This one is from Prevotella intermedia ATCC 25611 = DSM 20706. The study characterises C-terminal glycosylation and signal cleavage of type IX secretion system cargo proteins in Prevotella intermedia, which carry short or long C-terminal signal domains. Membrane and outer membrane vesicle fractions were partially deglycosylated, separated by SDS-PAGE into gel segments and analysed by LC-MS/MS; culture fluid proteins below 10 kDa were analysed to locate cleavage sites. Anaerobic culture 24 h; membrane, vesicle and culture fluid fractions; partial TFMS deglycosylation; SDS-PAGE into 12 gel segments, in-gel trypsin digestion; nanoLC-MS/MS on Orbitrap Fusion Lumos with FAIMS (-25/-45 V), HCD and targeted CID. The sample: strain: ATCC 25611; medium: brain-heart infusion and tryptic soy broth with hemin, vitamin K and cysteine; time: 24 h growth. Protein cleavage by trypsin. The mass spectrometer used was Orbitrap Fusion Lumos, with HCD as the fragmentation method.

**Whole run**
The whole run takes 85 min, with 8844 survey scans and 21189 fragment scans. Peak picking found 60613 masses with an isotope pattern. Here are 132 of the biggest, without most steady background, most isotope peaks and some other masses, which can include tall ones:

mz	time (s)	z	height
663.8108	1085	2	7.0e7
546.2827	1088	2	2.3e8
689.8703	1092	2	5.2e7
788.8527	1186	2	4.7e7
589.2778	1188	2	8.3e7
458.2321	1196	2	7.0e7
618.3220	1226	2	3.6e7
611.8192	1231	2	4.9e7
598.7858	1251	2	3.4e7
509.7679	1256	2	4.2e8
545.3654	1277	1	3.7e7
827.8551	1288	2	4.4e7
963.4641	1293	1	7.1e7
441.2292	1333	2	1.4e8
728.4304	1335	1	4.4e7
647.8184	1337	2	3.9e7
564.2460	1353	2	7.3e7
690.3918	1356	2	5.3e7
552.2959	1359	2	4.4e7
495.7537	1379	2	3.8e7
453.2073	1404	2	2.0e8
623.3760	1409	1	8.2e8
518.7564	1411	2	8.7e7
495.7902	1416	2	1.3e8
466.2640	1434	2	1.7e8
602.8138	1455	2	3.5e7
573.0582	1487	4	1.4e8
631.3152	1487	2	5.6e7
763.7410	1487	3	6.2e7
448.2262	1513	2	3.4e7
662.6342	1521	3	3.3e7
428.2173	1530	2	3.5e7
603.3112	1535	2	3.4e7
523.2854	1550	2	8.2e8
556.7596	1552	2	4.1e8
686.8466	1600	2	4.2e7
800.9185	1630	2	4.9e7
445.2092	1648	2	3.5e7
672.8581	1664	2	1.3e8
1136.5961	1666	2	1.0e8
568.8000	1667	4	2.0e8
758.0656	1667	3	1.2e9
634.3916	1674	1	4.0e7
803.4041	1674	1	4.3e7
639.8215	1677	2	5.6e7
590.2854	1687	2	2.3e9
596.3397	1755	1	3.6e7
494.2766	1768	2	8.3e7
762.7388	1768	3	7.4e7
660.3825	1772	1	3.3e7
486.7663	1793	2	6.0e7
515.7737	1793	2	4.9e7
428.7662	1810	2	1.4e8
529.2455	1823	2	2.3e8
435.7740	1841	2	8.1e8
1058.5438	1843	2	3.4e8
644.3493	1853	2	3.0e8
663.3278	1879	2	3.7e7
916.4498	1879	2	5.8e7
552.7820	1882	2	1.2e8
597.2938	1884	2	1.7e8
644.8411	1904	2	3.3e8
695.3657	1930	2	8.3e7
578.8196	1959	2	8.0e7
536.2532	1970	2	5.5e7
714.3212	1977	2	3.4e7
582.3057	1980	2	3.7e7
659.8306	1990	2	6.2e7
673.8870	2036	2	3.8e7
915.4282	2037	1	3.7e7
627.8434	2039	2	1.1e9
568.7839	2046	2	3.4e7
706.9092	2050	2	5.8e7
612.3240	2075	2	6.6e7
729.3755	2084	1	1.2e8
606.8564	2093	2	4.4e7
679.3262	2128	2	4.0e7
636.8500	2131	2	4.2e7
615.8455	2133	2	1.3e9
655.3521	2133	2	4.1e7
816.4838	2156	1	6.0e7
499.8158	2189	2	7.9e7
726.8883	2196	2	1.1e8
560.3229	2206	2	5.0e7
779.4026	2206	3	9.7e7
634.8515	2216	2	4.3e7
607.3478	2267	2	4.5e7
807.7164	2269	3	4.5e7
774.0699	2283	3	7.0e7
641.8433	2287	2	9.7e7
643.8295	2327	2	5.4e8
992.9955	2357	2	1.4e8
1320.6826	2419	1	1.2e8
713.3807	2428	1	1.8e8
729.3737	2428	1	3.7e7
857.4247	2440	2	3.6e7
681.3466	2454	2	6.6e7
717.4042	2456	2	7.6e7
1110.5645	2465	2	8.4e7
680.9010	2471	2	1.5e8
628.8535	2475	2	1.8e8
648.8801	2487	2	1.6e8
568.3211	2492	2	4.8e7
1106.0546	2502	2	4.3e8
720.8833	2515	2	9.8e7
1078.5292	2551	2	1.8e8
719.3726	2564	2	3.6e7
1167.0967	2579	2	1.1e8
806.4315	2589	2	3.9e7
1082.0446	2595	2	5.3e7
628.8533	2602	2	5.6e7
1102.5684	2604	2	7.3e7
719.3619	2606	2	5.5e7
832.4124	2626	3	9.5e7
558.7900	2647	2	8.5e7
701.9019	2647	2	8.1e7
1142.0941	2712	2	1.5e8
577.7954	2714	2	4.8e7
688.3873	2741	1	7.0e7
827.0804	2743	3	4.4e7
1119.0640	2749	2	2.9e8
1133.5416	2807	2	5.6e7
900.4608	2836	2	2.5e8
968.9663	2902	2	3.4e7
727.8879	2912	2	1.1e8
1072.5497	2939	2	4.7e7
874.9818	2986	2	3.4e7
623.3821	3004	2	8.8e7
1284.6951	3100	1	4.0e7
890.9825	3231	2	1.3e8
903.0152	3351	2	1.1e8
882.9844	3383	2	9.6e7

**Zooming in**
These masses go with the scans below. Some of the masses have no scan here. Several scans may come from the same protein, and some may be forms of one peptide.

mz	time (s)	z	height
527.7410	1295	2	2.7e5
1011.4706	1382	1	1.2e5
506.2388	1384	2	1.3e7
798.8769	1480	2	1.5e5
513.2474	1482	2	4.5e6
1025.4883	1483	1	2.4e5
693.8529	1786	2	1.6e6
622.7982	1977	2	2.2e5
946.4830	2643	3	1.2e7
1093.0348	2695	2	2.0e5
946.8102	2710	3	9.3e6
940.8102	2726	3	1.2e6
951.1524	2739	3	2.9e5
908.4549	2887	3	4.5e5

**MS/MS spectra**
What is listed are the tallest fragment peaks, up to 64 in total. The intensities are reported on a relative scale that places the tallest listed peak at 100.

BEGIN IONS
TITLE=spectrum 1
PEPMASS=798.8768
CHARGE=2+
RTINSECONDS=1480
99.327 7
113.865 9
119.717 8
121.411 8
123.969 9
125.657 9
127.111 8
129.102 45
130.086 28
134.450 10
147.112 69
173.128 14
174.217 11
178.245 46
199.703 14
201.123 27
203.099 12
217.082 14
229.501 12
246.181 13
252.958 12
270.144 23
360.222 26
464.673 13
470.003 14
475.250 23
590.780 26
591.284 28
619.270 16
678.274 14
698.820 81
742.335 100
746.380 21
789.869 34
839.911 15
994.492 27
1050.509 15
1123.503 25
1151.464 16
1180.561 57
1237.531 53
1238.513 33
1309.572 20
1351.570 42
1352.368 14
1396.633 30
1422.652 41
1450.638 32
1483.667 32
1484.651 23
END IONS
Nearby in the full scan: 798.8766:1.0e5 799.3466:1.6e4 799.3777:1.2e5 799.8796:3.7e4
Annotation: {"y1": 147.112, "y2": 246.181, "y3": 360.222, "y4": 475.250, "y6": 746.380, "y8": 994.492, "y10": 1180.561, "y10²⁺": 590.780, "y12": 1396.633, "y12²⁺": 698.820, "y13": 1483.667, "y13²⁺": 742.335, "b2": 201.123, "b11": 1237.531, "b11²⁺": 619.270, "b12": 1351.570, "b13": 1450.638, "y1-H2O": 129.102, "y1-NH3": 130.086, "b3-H2O": 270.144, "a2": 173.128, "a13": 1422.652, "parent-H2O²⁺": 789.869, "internal-SE": 217.082, "y10²⁺ 13C": 591.284}
Likeliest peptide: ISSEGETFRDDNVK
Conf.: 0.99
Source protein: Lipoprotein (PI172_1736, A0AAD1BIY7)

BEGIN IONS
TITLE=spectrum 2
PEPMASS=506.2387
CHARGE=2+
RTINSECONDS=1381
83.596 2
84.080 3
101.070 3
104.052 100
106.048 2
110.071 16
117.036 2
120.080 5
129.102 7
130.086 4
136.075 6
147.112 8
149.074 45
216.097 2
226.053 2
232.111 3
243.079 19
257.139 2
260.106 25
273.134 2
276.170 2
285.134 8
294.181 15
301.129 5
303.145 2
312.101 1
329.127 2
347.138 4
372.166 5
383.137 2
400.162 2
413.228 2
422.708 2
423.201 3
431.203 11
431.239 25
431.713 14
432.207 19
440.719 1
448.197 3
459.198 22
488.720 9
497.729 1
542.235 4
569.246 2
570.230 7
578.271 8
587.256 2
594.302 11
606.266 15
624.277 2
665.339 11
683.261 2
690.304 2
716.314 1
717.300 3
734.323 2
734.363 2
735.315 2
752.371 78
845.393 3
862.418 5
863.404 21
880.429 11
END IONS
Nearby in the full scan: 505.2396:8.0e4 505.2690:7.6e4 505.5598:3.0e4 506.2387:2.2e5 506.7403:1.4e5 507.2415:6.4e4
Annotation: {"y1": 147.112, "y2": 294.181, "y3": 431.239, "y4": 594.302, "y5": 665.339, "y6": 752.371, "y7": 880.429, "y7²⁺": 440.719, "b2": 260.106, "b3": 347.138, "y1-H2O": 129.102, "y1-NH3": 130.086, "y2-H2O": 276.170, "y3-H2O": 413.228, "y6-H2O": 734.363, "y7-H2O": 862.418, "y7-NH3": 863.404, "y7-H2O²⁺": 431.713, "y7-NH3²⁺": 432.207, "b2-NH3": 243.079, "b3-H2O": 329.127, "b4-H2O": 400.162, "a2": 232.111, "parent-NH3²⁺": 497.729, "internal-QS": 216.097, "internal-HF-CO": 257.139, "internal-YH-CO": 273.134, "internal-HF": 285.134, "internal-YH": 301.129, "internal-AYH": 372.166, "internal-YHF": 448.197, "internal-SAYH": 459.198, "immonium K-NH3": 84.080, "immonium Q": 101.070, "immonium M": 104.052, "immonium H": 110.071, "immonium F": 120.080, "immonium Y": 136.075}
Likeliest peptide: MQSAYHFK
Conf.: 0.99
Source protein: Lipoprotein (PI172_1736, A0AAD1BIY7)

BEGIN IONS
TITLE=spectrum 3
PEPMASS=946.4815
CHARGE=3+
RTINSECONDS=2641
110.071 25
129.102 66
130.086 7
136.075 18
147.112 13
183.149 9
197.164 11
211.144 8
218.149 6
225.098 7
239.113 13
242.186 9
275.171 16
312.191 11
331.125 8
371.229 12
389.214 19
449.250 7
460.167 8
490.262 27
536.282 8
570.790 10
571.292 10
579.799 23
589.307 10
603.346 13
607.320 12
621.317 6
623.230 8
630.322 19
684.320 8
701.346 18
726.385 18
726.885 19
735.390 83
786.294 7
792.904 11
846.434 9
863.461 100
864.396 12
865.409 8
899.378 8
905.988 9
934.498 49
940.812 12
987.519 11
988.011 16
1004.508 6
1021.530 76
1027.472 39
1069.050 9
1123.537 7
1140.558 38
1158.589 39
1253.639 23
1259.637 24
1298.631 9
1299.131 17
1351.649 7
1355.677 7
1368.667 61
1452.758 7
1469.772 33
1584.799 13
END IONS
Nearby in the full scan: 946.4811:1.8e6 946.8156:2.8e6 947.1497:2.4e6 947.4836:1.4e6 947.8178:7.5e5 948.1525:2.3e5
Annotation: {"y1": 147.112, "y2": 218.149, "y3": 275.171, "y4": 389.214, "y5": 490.262, "y6": 603.346, "y8": 863.461, "y9": 934.498, "y10": 1021.530, "y11": 1158.589, "y11²⁺": 579.799, "y12": 1259.637, "y12²⁺": 630.322, "y14": 1469.772, "y14²⁺": 735.390, "y15": 1584.799, "y15²⁺": 792.904, "y17²⁺": 905.988, "y18²⁺": 987.519, "y19²⁺": 1069.050, "y23²⁺": 1298.631, "b2": 242.186, "b3": 371.229, "b6": 701.346, "b8": 1027.472, "b9": 1140.558, "b10": 1253.639, "b11": 1368.667, "y1-H2O": 129.102, "y1-NH3": 130.086, "y8-NH3": 846.434, "y10-NH3": 1004.508, "y12-H2O²⁺": 621.317, "y14-NH3": 1452.758, "y14-H2O²⁺": 726.385, "b6-NH3": 684.320, "b9-NH3": 1123.537, "b11-NH3": 1351.649, "parent-NH3³⁺": 940.812, "internal-PL-CO": 183.149, "internal-PL": 211.144, "internal-HS": 225.098, "internal-TH": 239.113, "internal-PLT": 312.191, "internal-ESN": 331.125, "internal-PLTH": 449.250, "internal-ESNE": 460.167, "internal-PLTHS": 536.282, "internal-PLTHSA": 607.320, "immonium H": 110.071, "immonium Y": 136.075, "y14-H2O²⁺ 13C": 726.885, "y23²⁺ 13C": 1299.131}
Likeliest peptide: KIESNEYYLIDPLTHSAPYLTNGAK
Conf.: 0.99
Source protein: Lipoprotein (PI172_1736, A0AAD1BIY7)

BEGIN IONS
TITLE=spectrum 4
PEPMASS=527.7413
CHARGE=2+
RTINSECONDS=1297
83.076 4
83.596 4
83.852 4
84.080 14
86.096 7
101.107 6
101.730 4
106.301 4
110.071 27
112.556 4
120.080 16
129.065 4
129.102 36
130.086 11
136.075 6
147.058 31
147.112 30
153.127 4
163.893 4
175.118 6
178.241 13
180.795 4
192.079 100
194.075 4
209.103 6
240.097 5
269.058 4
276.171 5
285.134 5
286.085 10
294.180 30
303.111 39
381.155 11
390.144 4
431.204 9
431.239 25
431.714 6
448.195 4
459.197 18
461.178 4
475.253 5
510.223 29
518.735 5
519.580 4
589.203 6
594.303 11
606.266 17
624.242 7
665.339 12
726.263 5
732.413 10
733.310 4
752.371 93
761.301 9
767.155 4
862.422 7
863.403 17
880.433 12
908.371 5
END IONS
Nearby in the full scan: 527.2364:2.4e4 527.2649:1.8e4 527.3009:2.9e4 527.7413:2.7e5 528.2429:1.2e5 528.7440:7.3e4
Against scan 2, the neutral mass is about 43.01 Da heavier. Recurring here: that scan's y1, y2, y3, y4, y5, y6 and y7. Shifted by that mass: scan 2's b2 to 303.111, b3 to 390.144.
Annotation: {"y1": 147.112, "y2": 294.180, "y3": 431.239, "y4": 594.303, "y5": 665.339, "y6": 752.371, "y7": 880.433, "b2": 303.111, "b3": 390.144, "b4": 461.178, "b5": 624.242, "b6": 761.301, "b6²⁺": 381.155, "b7": 908.371, "y1-H2O": 129.102, "y1-NH3": 130.086, "y2-H2O": 276.171, "y7-H2O": 862.422, "y7-NH3": 863.403, "y7-H2O²⁺": 431.714, "b2-NH3": 286.085, "a1": 147.058, "a6": 733.310, "parent-H2O²⁺": 518.735, "internal-HF": 285.134, "internal-YHF": 448.195, "internal-SAYH": 459.197, "immonium K-NH3": 84.080, "immonium K": 101.107, "immonium H": 110.071, "immonium F": 120.080, "immonium Y": 136.075}
Likeliest peptide: [Carbamyl]-MQSAYHFK
Conf.: 0.85
Source protein: Lipoprotein (PI172_1736, A0AAD1BIY7)

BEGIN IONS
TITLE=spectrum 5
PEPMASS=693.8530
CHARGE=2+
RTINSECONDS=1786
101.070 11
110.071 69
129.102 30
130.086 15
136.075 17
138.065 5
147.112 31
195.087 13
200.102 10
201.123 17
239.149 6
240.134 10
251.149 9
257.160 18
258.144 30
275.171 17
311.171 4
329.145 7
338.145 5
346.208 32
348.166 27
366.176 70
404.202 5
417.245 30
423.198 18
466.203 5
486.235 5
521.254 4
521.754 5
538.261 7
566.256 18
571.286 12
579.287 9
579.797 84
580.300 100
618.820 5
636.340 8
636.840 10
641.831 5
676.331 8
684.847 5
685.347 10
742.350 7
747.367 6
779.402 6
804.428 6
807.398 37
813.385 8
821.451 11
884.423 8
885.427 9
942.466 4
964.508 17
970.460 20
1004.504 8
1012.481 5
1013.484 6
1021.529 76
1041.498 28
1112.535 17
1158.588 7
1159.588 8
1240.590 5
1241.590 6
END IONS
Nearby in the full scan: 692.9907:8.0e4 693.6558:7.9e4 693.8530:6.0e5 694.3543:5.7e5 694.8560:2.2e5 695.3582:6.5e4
Annotation: {"y1": 147.112, "y2": 275.171, "y3": 346.208, "y4": 417.245, "y7": 821.451, "y8": 964.508, "y9": 1021.529, "y10": 1158.588, "y10²⁺": 579.797, "y11²⁺": 636.340, "b3": 366.176, "b4": 423.198, "b5": 566.256, "b7": 807.398, "b7²⁺": 404.202, "b8": 970.460, "b9": 1041.498, "b9²⁺": 521.254, "b10": 1112.535, "b11": 1240.590, "y1-H2O": 129.102, "y1-NH3": 130.086, "y2-H2O": 257.160, "y2-NH3": 258.144, "y7-NH3": 804.428, "y9-NH3": 1004.504, "y10-NH3²⁺": 571.286, "b3-H2O": 348.166, "a2": 201.123, "a5": 538.261, "a7": 779.402, "a8": 942.466, "parent-H2O²⁺": 684.847, "internal-HG": 195.087, "internal-AQ": 200.102, "internal-LH": 251.149, "internal-GE[Methyl]Q": 329.145, "internal-HGE[Methyl]": 338.145, "internal-HGE[Methyl]Q": 466.203, "immonium Q": 101.070, "immonium H": 110.071, "immonium Y": 136.075, "b9²⁺ 13C": 521.754, "y10²⁺ 13C": 580.300, "y11²⁺ 13C": 636.840, "y10 13C": 1159.588, "b11 13C": 1241.590}
Likeliest peptide: DLHGE[Methyl]QLYAAQK
Conf.: 0.90
Source protein: Lipoprotein (PI172_1736, A0AAD1BIY7)

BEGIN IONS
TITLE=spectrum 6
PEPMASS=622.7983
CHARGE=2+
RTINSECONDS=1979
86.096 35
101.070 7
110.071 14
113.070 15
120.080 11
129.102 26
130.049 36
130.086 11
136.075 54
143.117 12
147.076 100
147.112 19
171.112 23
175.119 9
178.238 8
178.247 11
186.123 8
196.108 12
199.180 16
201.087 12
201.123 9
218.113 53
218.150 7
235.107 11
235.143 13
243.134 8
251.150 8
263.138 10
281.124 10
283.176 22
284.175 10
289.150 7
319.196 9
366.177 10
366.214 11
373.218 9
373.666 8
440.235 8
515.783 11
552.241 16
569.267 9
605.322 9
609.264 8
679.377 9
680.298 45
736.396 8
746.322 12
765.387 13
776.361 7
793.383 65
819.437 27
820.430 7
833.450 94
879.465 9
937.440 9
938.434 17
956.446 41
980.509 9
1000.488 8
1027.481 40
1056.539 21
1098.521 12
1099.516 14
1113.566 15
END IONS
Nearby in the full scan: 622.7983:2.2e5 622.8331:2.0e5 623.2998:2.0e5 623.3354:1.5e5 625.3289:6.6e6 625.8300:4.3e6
Annotation: {"y1": 147.076, "y2": 218.113, "y3": 289.150, "b3": 366.177, "b5": 552.241, "b6": 680.298, "b7": 793.383, "b8": 956.446, "b9": 1027.481, "b10": 1098.521, "y1-NH3": 130.049, "y2-NH3": 201.087, "b7-NH3": 776.361, "b8-H2O": 938.434, "a2": 201.123, "a7": 765.387, "internal-YA": 235.107, "internal-LH": 251.150, "immonium L/I": 86.096, "immonium Q": 101.070, "immonium H": 110.071, "immonium Y": 136.075, "b10 13C": 1099.516}
Likeliest peptide: DLHGEQLYAAQ
Conf.: 0.99
Source protein: Lipoprotein (PI172_1736, A0AAD1BIY7)

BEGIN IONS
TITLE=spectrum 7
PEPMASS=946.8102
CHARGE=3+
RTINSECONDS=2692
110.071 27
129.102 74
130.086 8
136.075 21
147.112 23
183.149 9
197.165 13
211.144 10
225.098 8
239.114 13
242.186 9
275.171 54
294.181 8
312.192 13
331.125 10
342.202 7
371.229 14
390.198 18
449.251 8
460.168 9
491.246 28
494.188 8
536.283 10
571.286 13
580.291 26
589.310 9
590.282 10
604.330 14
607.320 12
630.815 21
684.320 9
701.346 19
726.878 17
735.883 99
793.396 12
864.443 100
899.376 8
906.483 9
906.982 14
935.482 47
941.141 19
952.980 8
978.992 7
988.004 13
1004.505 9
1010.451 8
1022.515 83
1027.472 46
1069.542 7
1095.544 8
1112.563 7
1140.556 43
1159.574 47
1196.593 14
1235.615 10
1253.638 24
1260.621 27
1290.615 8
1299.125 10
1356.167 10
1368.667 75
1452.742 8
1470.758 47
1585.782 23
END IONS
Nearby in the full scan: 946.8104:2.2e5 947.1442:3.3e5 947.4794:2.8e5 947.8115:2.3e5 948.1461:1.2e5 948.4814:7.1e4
Relative to scan 3, this peptide measures about 0.99 Da heavier. The peaks in common include that scan's b3, b6, b8, b9, b10, b11, y1 and y3. Moved by the same mass: that scan's y4 to 390.198, y5 to 491.246, y6 to 604.330, y8 to 864.443, y9 to 935.482.
Annotation: {"y1": 147.112, "y3": 275.171, "y4": 390.198, "y5": 491.246, "y6": 604.330, "y8": 864.443, "y9": 935.482, "y10": 1022.515, "y11": 1159.574, "y11²⁺": 580.291, "y12": 1260.621, "y12²⁺": 630.815, "y14": 1470.758, "y14²⁺": 735.883, "y15": 1585.782, "y15²⁺": 793.396, "y17²⁺": 906.483, "y19²⁺": 1069.542, "y23²⁺": 1299.125, "b2": 242.186, "b3": 371.229, "b6": 701.346, "b8": 1027.472, "b9": 1140.556, "b10": 1253.638, "b11": 1368.667, "y1-H2O": 129.102, "y1-NH3": 130.086, "y10-H2O": 1004.505, "y11-H2O²⁺": 571.286, "y14-H2O": 1452.742, "y14-H2O²⁺": 726.878, "y23-NH3²⁺": 1290.615, "b6-NH3": 684.320, "b8-NH3": 1010.451, "b17-H2O²⁺": 978.992, "a9": 1112.563, "parent-NH3³⁺": 941.141, "internal-PL-CO": 183.149, "internal-PL": 211.144, "internal-HS": 225.098, "internal-TH": 239.114, "internal-PLT-H2O": 294.181, "internal-PLT": 312.192, "internal-ESN": 331.125, "internal-LID": 342.202, "internal-PLTH": 449.251, "internal-ESNE": 460.168, "internal-SNEY": 494.188, "internal-PLTHS": 536.283, "internal-PYLTN[Deamidated]": 590.282, "internal-PLTHSA": 607.320, "immonium H": 110.071, "immonium Y": 136.075, "y17²⁺ 13C": 906.982}
Likeliest peptide: KIESNEYYLIDPLTHSAPYLTN[Deamidated]GAK
Conf.: 0.99
Source protein: Lipoprotein (PI172_1736, A0AAD1BIY7)

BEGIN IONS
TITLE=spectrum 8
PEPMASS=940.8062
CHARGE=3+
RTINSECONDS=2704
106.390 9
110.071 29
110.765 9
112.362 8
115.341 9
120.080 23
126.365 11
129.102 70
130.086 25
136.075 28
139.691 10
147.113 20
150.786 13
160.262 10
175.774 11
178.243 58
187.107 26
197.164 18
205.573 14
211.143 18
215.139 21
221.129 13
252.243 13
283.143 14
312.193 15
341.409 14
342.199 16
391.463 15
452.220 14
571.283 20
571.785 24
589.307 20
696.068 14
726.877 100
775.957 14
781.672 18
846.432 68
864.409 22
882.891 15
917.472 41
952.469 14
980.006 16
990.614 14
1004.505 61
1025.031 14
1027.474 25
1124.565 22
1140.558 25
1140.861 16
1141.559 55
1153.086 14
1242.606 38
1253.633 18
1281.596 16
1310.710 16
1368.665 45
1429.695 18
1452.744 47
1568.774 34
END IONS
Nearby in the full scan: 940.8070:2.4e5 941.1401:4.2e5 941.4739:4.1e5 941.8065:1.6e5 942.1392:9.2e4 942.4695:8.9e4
Annotation: {"y1": 147.113, "y8": 846.432, "y9": 917.472, "y10": 1004.505, "y11": 1141.559, "y11²⁺": 571.283, "y12": 1242.606, "y14": 1452.744, "y14²⁺": 726.877, "b7": 864.409, "b8": 1027.474, "b9": 1140.558, "b10": 1253.633, "b11": 1368.665, "b16²⁺": 952.469, "y1-H2O": 129.102, "y1-NH3": 130.086, "y23-NH3²⁺": 1281.596, "internal-PL": 211.143, "internal-LT": 215.139, "internal-PLT": 312.193, "internal-LID": 342.199, "immonium H": 110.071, "immonium Y": 136.075, "y11²⁺ 13C": 571.785}
Likeliest peptide: KIESNEYYLIDPLTHSAPYLTN[Ammonia-loss]GAK
Conf.: 0.35
Source protein: Lipoprotein (PI172_1736, A0AAD1BIY7), if the peptide is right

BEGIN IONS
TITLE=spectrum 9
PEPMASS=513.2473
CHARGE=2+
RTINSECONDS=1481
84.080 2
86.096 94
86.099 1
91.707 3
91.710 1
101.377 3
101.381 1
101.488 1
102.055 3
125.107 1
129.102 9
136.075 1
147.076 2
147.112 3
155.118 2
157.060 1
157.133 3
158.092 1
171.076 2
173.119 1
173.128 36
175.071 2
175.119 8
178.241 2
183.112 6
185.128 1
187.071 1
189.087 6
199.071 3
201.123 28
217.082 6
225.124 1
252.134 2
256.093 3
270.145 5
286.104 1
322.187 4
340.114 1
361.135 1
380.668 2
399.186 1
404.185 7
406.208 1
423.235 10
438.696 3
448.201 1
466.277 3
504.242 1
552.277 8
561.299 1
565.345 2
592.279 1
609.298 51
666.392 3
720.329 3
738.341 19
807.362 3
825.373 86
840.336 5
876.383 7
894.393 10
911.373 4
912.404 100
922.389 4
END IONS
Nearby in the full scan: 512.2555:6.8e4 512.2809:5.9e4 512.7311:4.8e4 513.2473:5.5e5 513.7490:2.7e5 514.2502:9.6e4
Relative to scan 1, the neutral mass is about 571.26 Da lighter. Shared peaks include that scan's b2. Shifted by that mass: scan 1's y6 to 175.119 (y1 here), y8 to 423.235 (y3 here), y10 to 609.298 (y5 here), y12 to 825.373 (y7 here), y13 to 912.404 (y8 here).
Annotation: {"y1": 175.119, "y2": 322.187, "y3": 423.235, "y4": 552.277, "y5": 609.298, "y6": 738.341, "y7": 825.373, "y8": 912.404, "b2": 201.123, "y1-NH3": 158.092, "y3-NH3": 406.208, "y6-H2O": 720.329, "y7-H2O": 807.362, "y7-H2O²⁺": 404.185, "y8-H2O": 894.393, "b2-H2O": 183.112, "b3-H2O": 270.145, "b4-H2O": 399.186, "a2": 173.128, "parent-H2O²⁺": 504.242, "internal-SS-CO": 147.076, "internal-SS-H2O": 157.060, "internal-SS": 175.071, "internal-EG": 187.071, "internal-SE-CO": 189.087, "internal-SE-H2O": 199.071, "internal-SE": 217.082, "internal-SSEG": 361.135, "immonium L/I": 86.096, "immonium E": 102.055}
Likeliest peptide: ISSEGETFR
Conf.: 0.99
Source protein: Lipoprotein (PI172_1736, A0AAD1BIY7)

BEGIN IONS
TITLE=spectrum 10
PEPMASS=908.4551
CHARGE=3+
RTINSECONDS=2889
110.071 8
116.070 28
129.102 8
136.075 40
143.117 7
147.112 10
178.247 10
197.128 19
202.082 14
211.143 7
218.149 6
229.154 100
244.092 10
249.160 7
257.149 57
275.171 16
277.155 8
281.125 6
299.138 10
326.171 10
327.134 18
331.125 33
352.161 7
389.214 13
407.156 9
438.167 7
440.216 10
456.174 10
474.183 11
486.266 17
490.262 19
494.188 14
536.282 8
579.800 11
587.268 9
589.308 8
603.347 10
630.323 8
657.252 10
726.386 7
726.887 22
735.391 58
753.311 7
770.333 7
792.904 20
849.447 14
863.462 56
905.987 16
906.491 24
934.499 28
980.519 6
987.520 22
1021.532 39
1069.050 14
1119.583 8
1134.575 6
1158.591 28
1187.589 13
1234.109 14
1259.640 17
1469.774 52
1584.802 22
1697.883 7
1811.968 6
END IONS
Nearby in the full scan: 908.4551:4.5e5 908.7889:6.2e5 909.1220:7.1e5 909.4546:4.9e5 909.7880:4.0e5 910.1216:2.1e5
Relative to scan 3, this peptide measures about 114.08 Da lighter. Recurring here: that scan's y12²⁺, y14, y14²⁺, y15, y15²⁺, y17²⁺, y18²⁺ and y19²⁺. Shifted by that mass: that scan's b3 to 257.149 (b2 here), b6 to 587.268 (b5 here).
Annotation: {"y1": 147.112, "y2": 218.149, "y3": 275.171, "y4": 389.214, "y5": 490.262, "y6": 603.347, "y8": 863.462, "y9": 934.499, "y10": 1021.532, "y11": 1158.591, "y11²⁺": 579.800, "y12": 1259.640, "y12²⁺": 630.323, "y14": 1469.774, "y14²⁺": 735.391, "y15": 1584.802, "y15²⁺": 792.904, "y16": 1697.883, "y16²⁺": 849.447, "y17²⁺": 905.987, "y18²⁺": 987.520, "y19²⁺": 1069.050, "y22²⁺": 1234.109, "b2": 257.149, "b5": 587.268, "y1-H2O": 129.102, "y14-H2O²⁺": 726.386, "b3-H2O": 326.171, "b4-H2O": 440.216, "a2": 229.154, "internal-SN": 202.082, "internal-PL": 211.143, "internal-NE": 244.092, "internal-YL-CO": 249.160, "internal-YL": 277.155, "internal-YY-CO": 299.138, "internal-YY": 327.134, "internal-SNE": 331.125, "internal-NEY": 407.156, "internal-EYY-H2O": 438.167, "internal-EYY": 456.174, "internal-E[Methyl]SNE": 474.183, "internal-SNEY": 494.188, "internal-PLTHS": 536.282, "immonium H": 110.071, "immonium Y": 136.075, "y17²⁺ 13C": 906.491}
Likeliest peptide: IE[Methyl]SNEYYLIDPLTHSAPYLTNGAK
Conf.: 0.90
Source protein: Lipoprotein (PI172_1736, A0AAD1BIY7)

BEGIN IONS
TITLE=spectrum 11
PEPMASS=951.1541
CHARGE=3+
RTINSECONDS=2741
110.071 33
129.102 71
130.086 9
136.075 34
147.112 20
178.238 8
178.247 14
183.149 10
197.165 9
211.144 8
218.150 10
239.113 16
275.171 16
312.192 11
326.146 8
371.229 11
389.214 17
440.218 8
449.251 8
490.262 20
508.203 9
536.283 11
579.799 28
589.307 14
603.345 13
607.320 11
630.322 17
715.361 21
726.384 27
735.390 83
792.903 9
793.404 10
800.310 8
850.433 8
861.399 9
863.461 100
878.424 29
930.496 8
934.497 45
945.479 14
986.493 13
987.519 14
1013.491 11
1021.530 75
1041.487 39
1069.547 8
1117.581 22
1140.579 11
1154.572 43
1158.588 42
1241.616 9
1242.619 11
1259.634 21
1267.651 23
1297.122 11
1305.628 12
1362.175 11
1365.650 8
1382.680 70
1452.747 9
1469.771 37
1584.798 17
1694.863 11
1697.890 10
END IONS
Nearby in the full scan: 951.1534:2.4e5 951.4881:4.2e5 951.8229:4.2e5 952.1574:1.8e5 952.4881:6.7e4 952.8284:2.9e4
Relative to scan 3, the neutral mass is about 14.02 Da heavier. Shared peaks include scan 3's y11²⁺, y12, y12²⁺, y14, y14²⁺, y15, y15²⁺ and y18²⁺. Shifted by that mass: that scan's b6 to 715.361, b8 to 1041.487, b9 to 1154.572, b10 to 1267.651, b11 to 1382.680.
Annotation: {"y1": 147.112, "y2": 218.150, "y3": 275.171, "y4": 389.214, "y5": 490.262, "y6": 603.345, "y8": 863.461, "y9": 934.497, "y10": 1021.530, "y11": 1158.588, "y11²⁺": 579.799, "y12": 1259.634, "y12²⁺": 630.322, "y14": 1469.771, "y14²⁺": 735.390, "y15": 1584.798, "y15²⁺": 792.903, "y16": 1697.890, "y18²⁺": 987.519, "y20²⁺": 1140.579, "y23²⁺": 1305.628, "y24²⁺": 1362.175, "b3": 371.229, "b6": 715.361, "b7": 878.424, "b8": 1041.487, "b9": 1154.572, "b10": 1267.651, "b11": 1382.680, "y1-H2O": 129.102, "y1-NH3": 130.086, "y12-H2O": 1241.616, "y12-NH3": 1242.619, "y14-NH3": 1452.747, "y14-H2O²⁺": 726.384, "y23-NH3²⁺": 1297.122, "b7-NH3": 861.399, "b11-NH3": 1365.650, "b17-NH3²⁺": 986.493, "a7": 850.433, "a8": 1013.491, "parent-NH3³⁺": 945.479, "internal-PL-CO": 183.149, "internal-PL": 211.144, "internal-TH": 239.113, "internal-PLT": 312.192, "internal-THS": 326.146, "internal-YYL": 440.218, "internal-PLTH": 449.251, "internal-SNE[Methyl]Y": 508.203, "internal-PLTHS": 536.283, "internal-PLTHSA": 607.320, "immonium H": 110.071, "immonium Y": 136.075, "y15²⁺ 13C": 793.404}
Likeliest peptide: KIESNE[Methyl]YYLIDPLTHSAPYLTNGAK
Conf.: 0.75
Next best: KIE[Methyl]SNEYYLIDPLTHSAPYLTNGAK (0.10)
The fragments leave the site open.
Source protein: Lipoprotein (PI172_1736, A0AAD1BIY7)

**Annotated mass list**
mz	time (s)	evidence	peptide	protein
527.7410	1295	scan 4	[Carbamyl]-MQSAYHFK	Lipoprotein (A0AAD1BIY7)
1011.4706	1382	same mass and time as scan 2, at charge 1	MQSAYHFK	Lipoprotein (A0AAD1BIY7)
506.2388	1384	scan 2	MQSAYHFK	Lipoprotein (A0AAD1BIY7)
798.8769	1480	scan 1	ISSEGETFRDDNVK	Lipoprotein (A0AAD1BIY7)
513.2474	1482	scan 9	ISSEGETFR	Lipoprotein (A0AAD1BIY7)
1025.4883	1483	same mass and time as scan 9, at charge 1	ISSEGETFR	Lipoprotein (A0AAD1BIY7)
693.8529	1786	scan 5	DLHGE[Methyl]QLYAAQK	Lipoprotein (A0AAD1BIY7)
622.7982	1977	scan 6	DLHGEQLYAAQ	Lipoprotein (A0AAD1BIY7)
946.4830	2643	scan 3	KIESNEYYLIDPLTHSAPYLTNGAK	Lipoprotein (A0AAD1BIY7)
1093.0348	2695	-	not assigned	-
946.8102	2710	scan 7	KIESNEYYLIDPLTHSAPYLTN[Deamidated]GAK	Lipoprotein (A0AAD1BIY7)
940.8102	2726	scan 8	KIESNEYYLIDPLTHSAPYLTN[Ammonia-loss]GAK (only a guess)	Lipoprotein (A0AAD1BIY7), if the peptide is right
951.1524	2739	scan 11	KIESNE[Methyl]YYLIDPLTHSAPYLTNGAK (site uncertain)	Lipoprotein (A0AAD1BIY7)
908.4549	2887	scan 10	IE[Methyl]SNEYYLIDPLTHSAPYLTNGAK	Lipoprotein (A0AAD1BIY7)

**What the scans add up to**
- Scans 1, 2, 3, 4, 5, 6, 7, 9, 10 and 11: 7 peptides of Lipoprotein (PI172_1736, A0AAD1BIY7). These scans cover residues 37-70 and 91-115 of its 230 residues. Scan 8 may belong here too.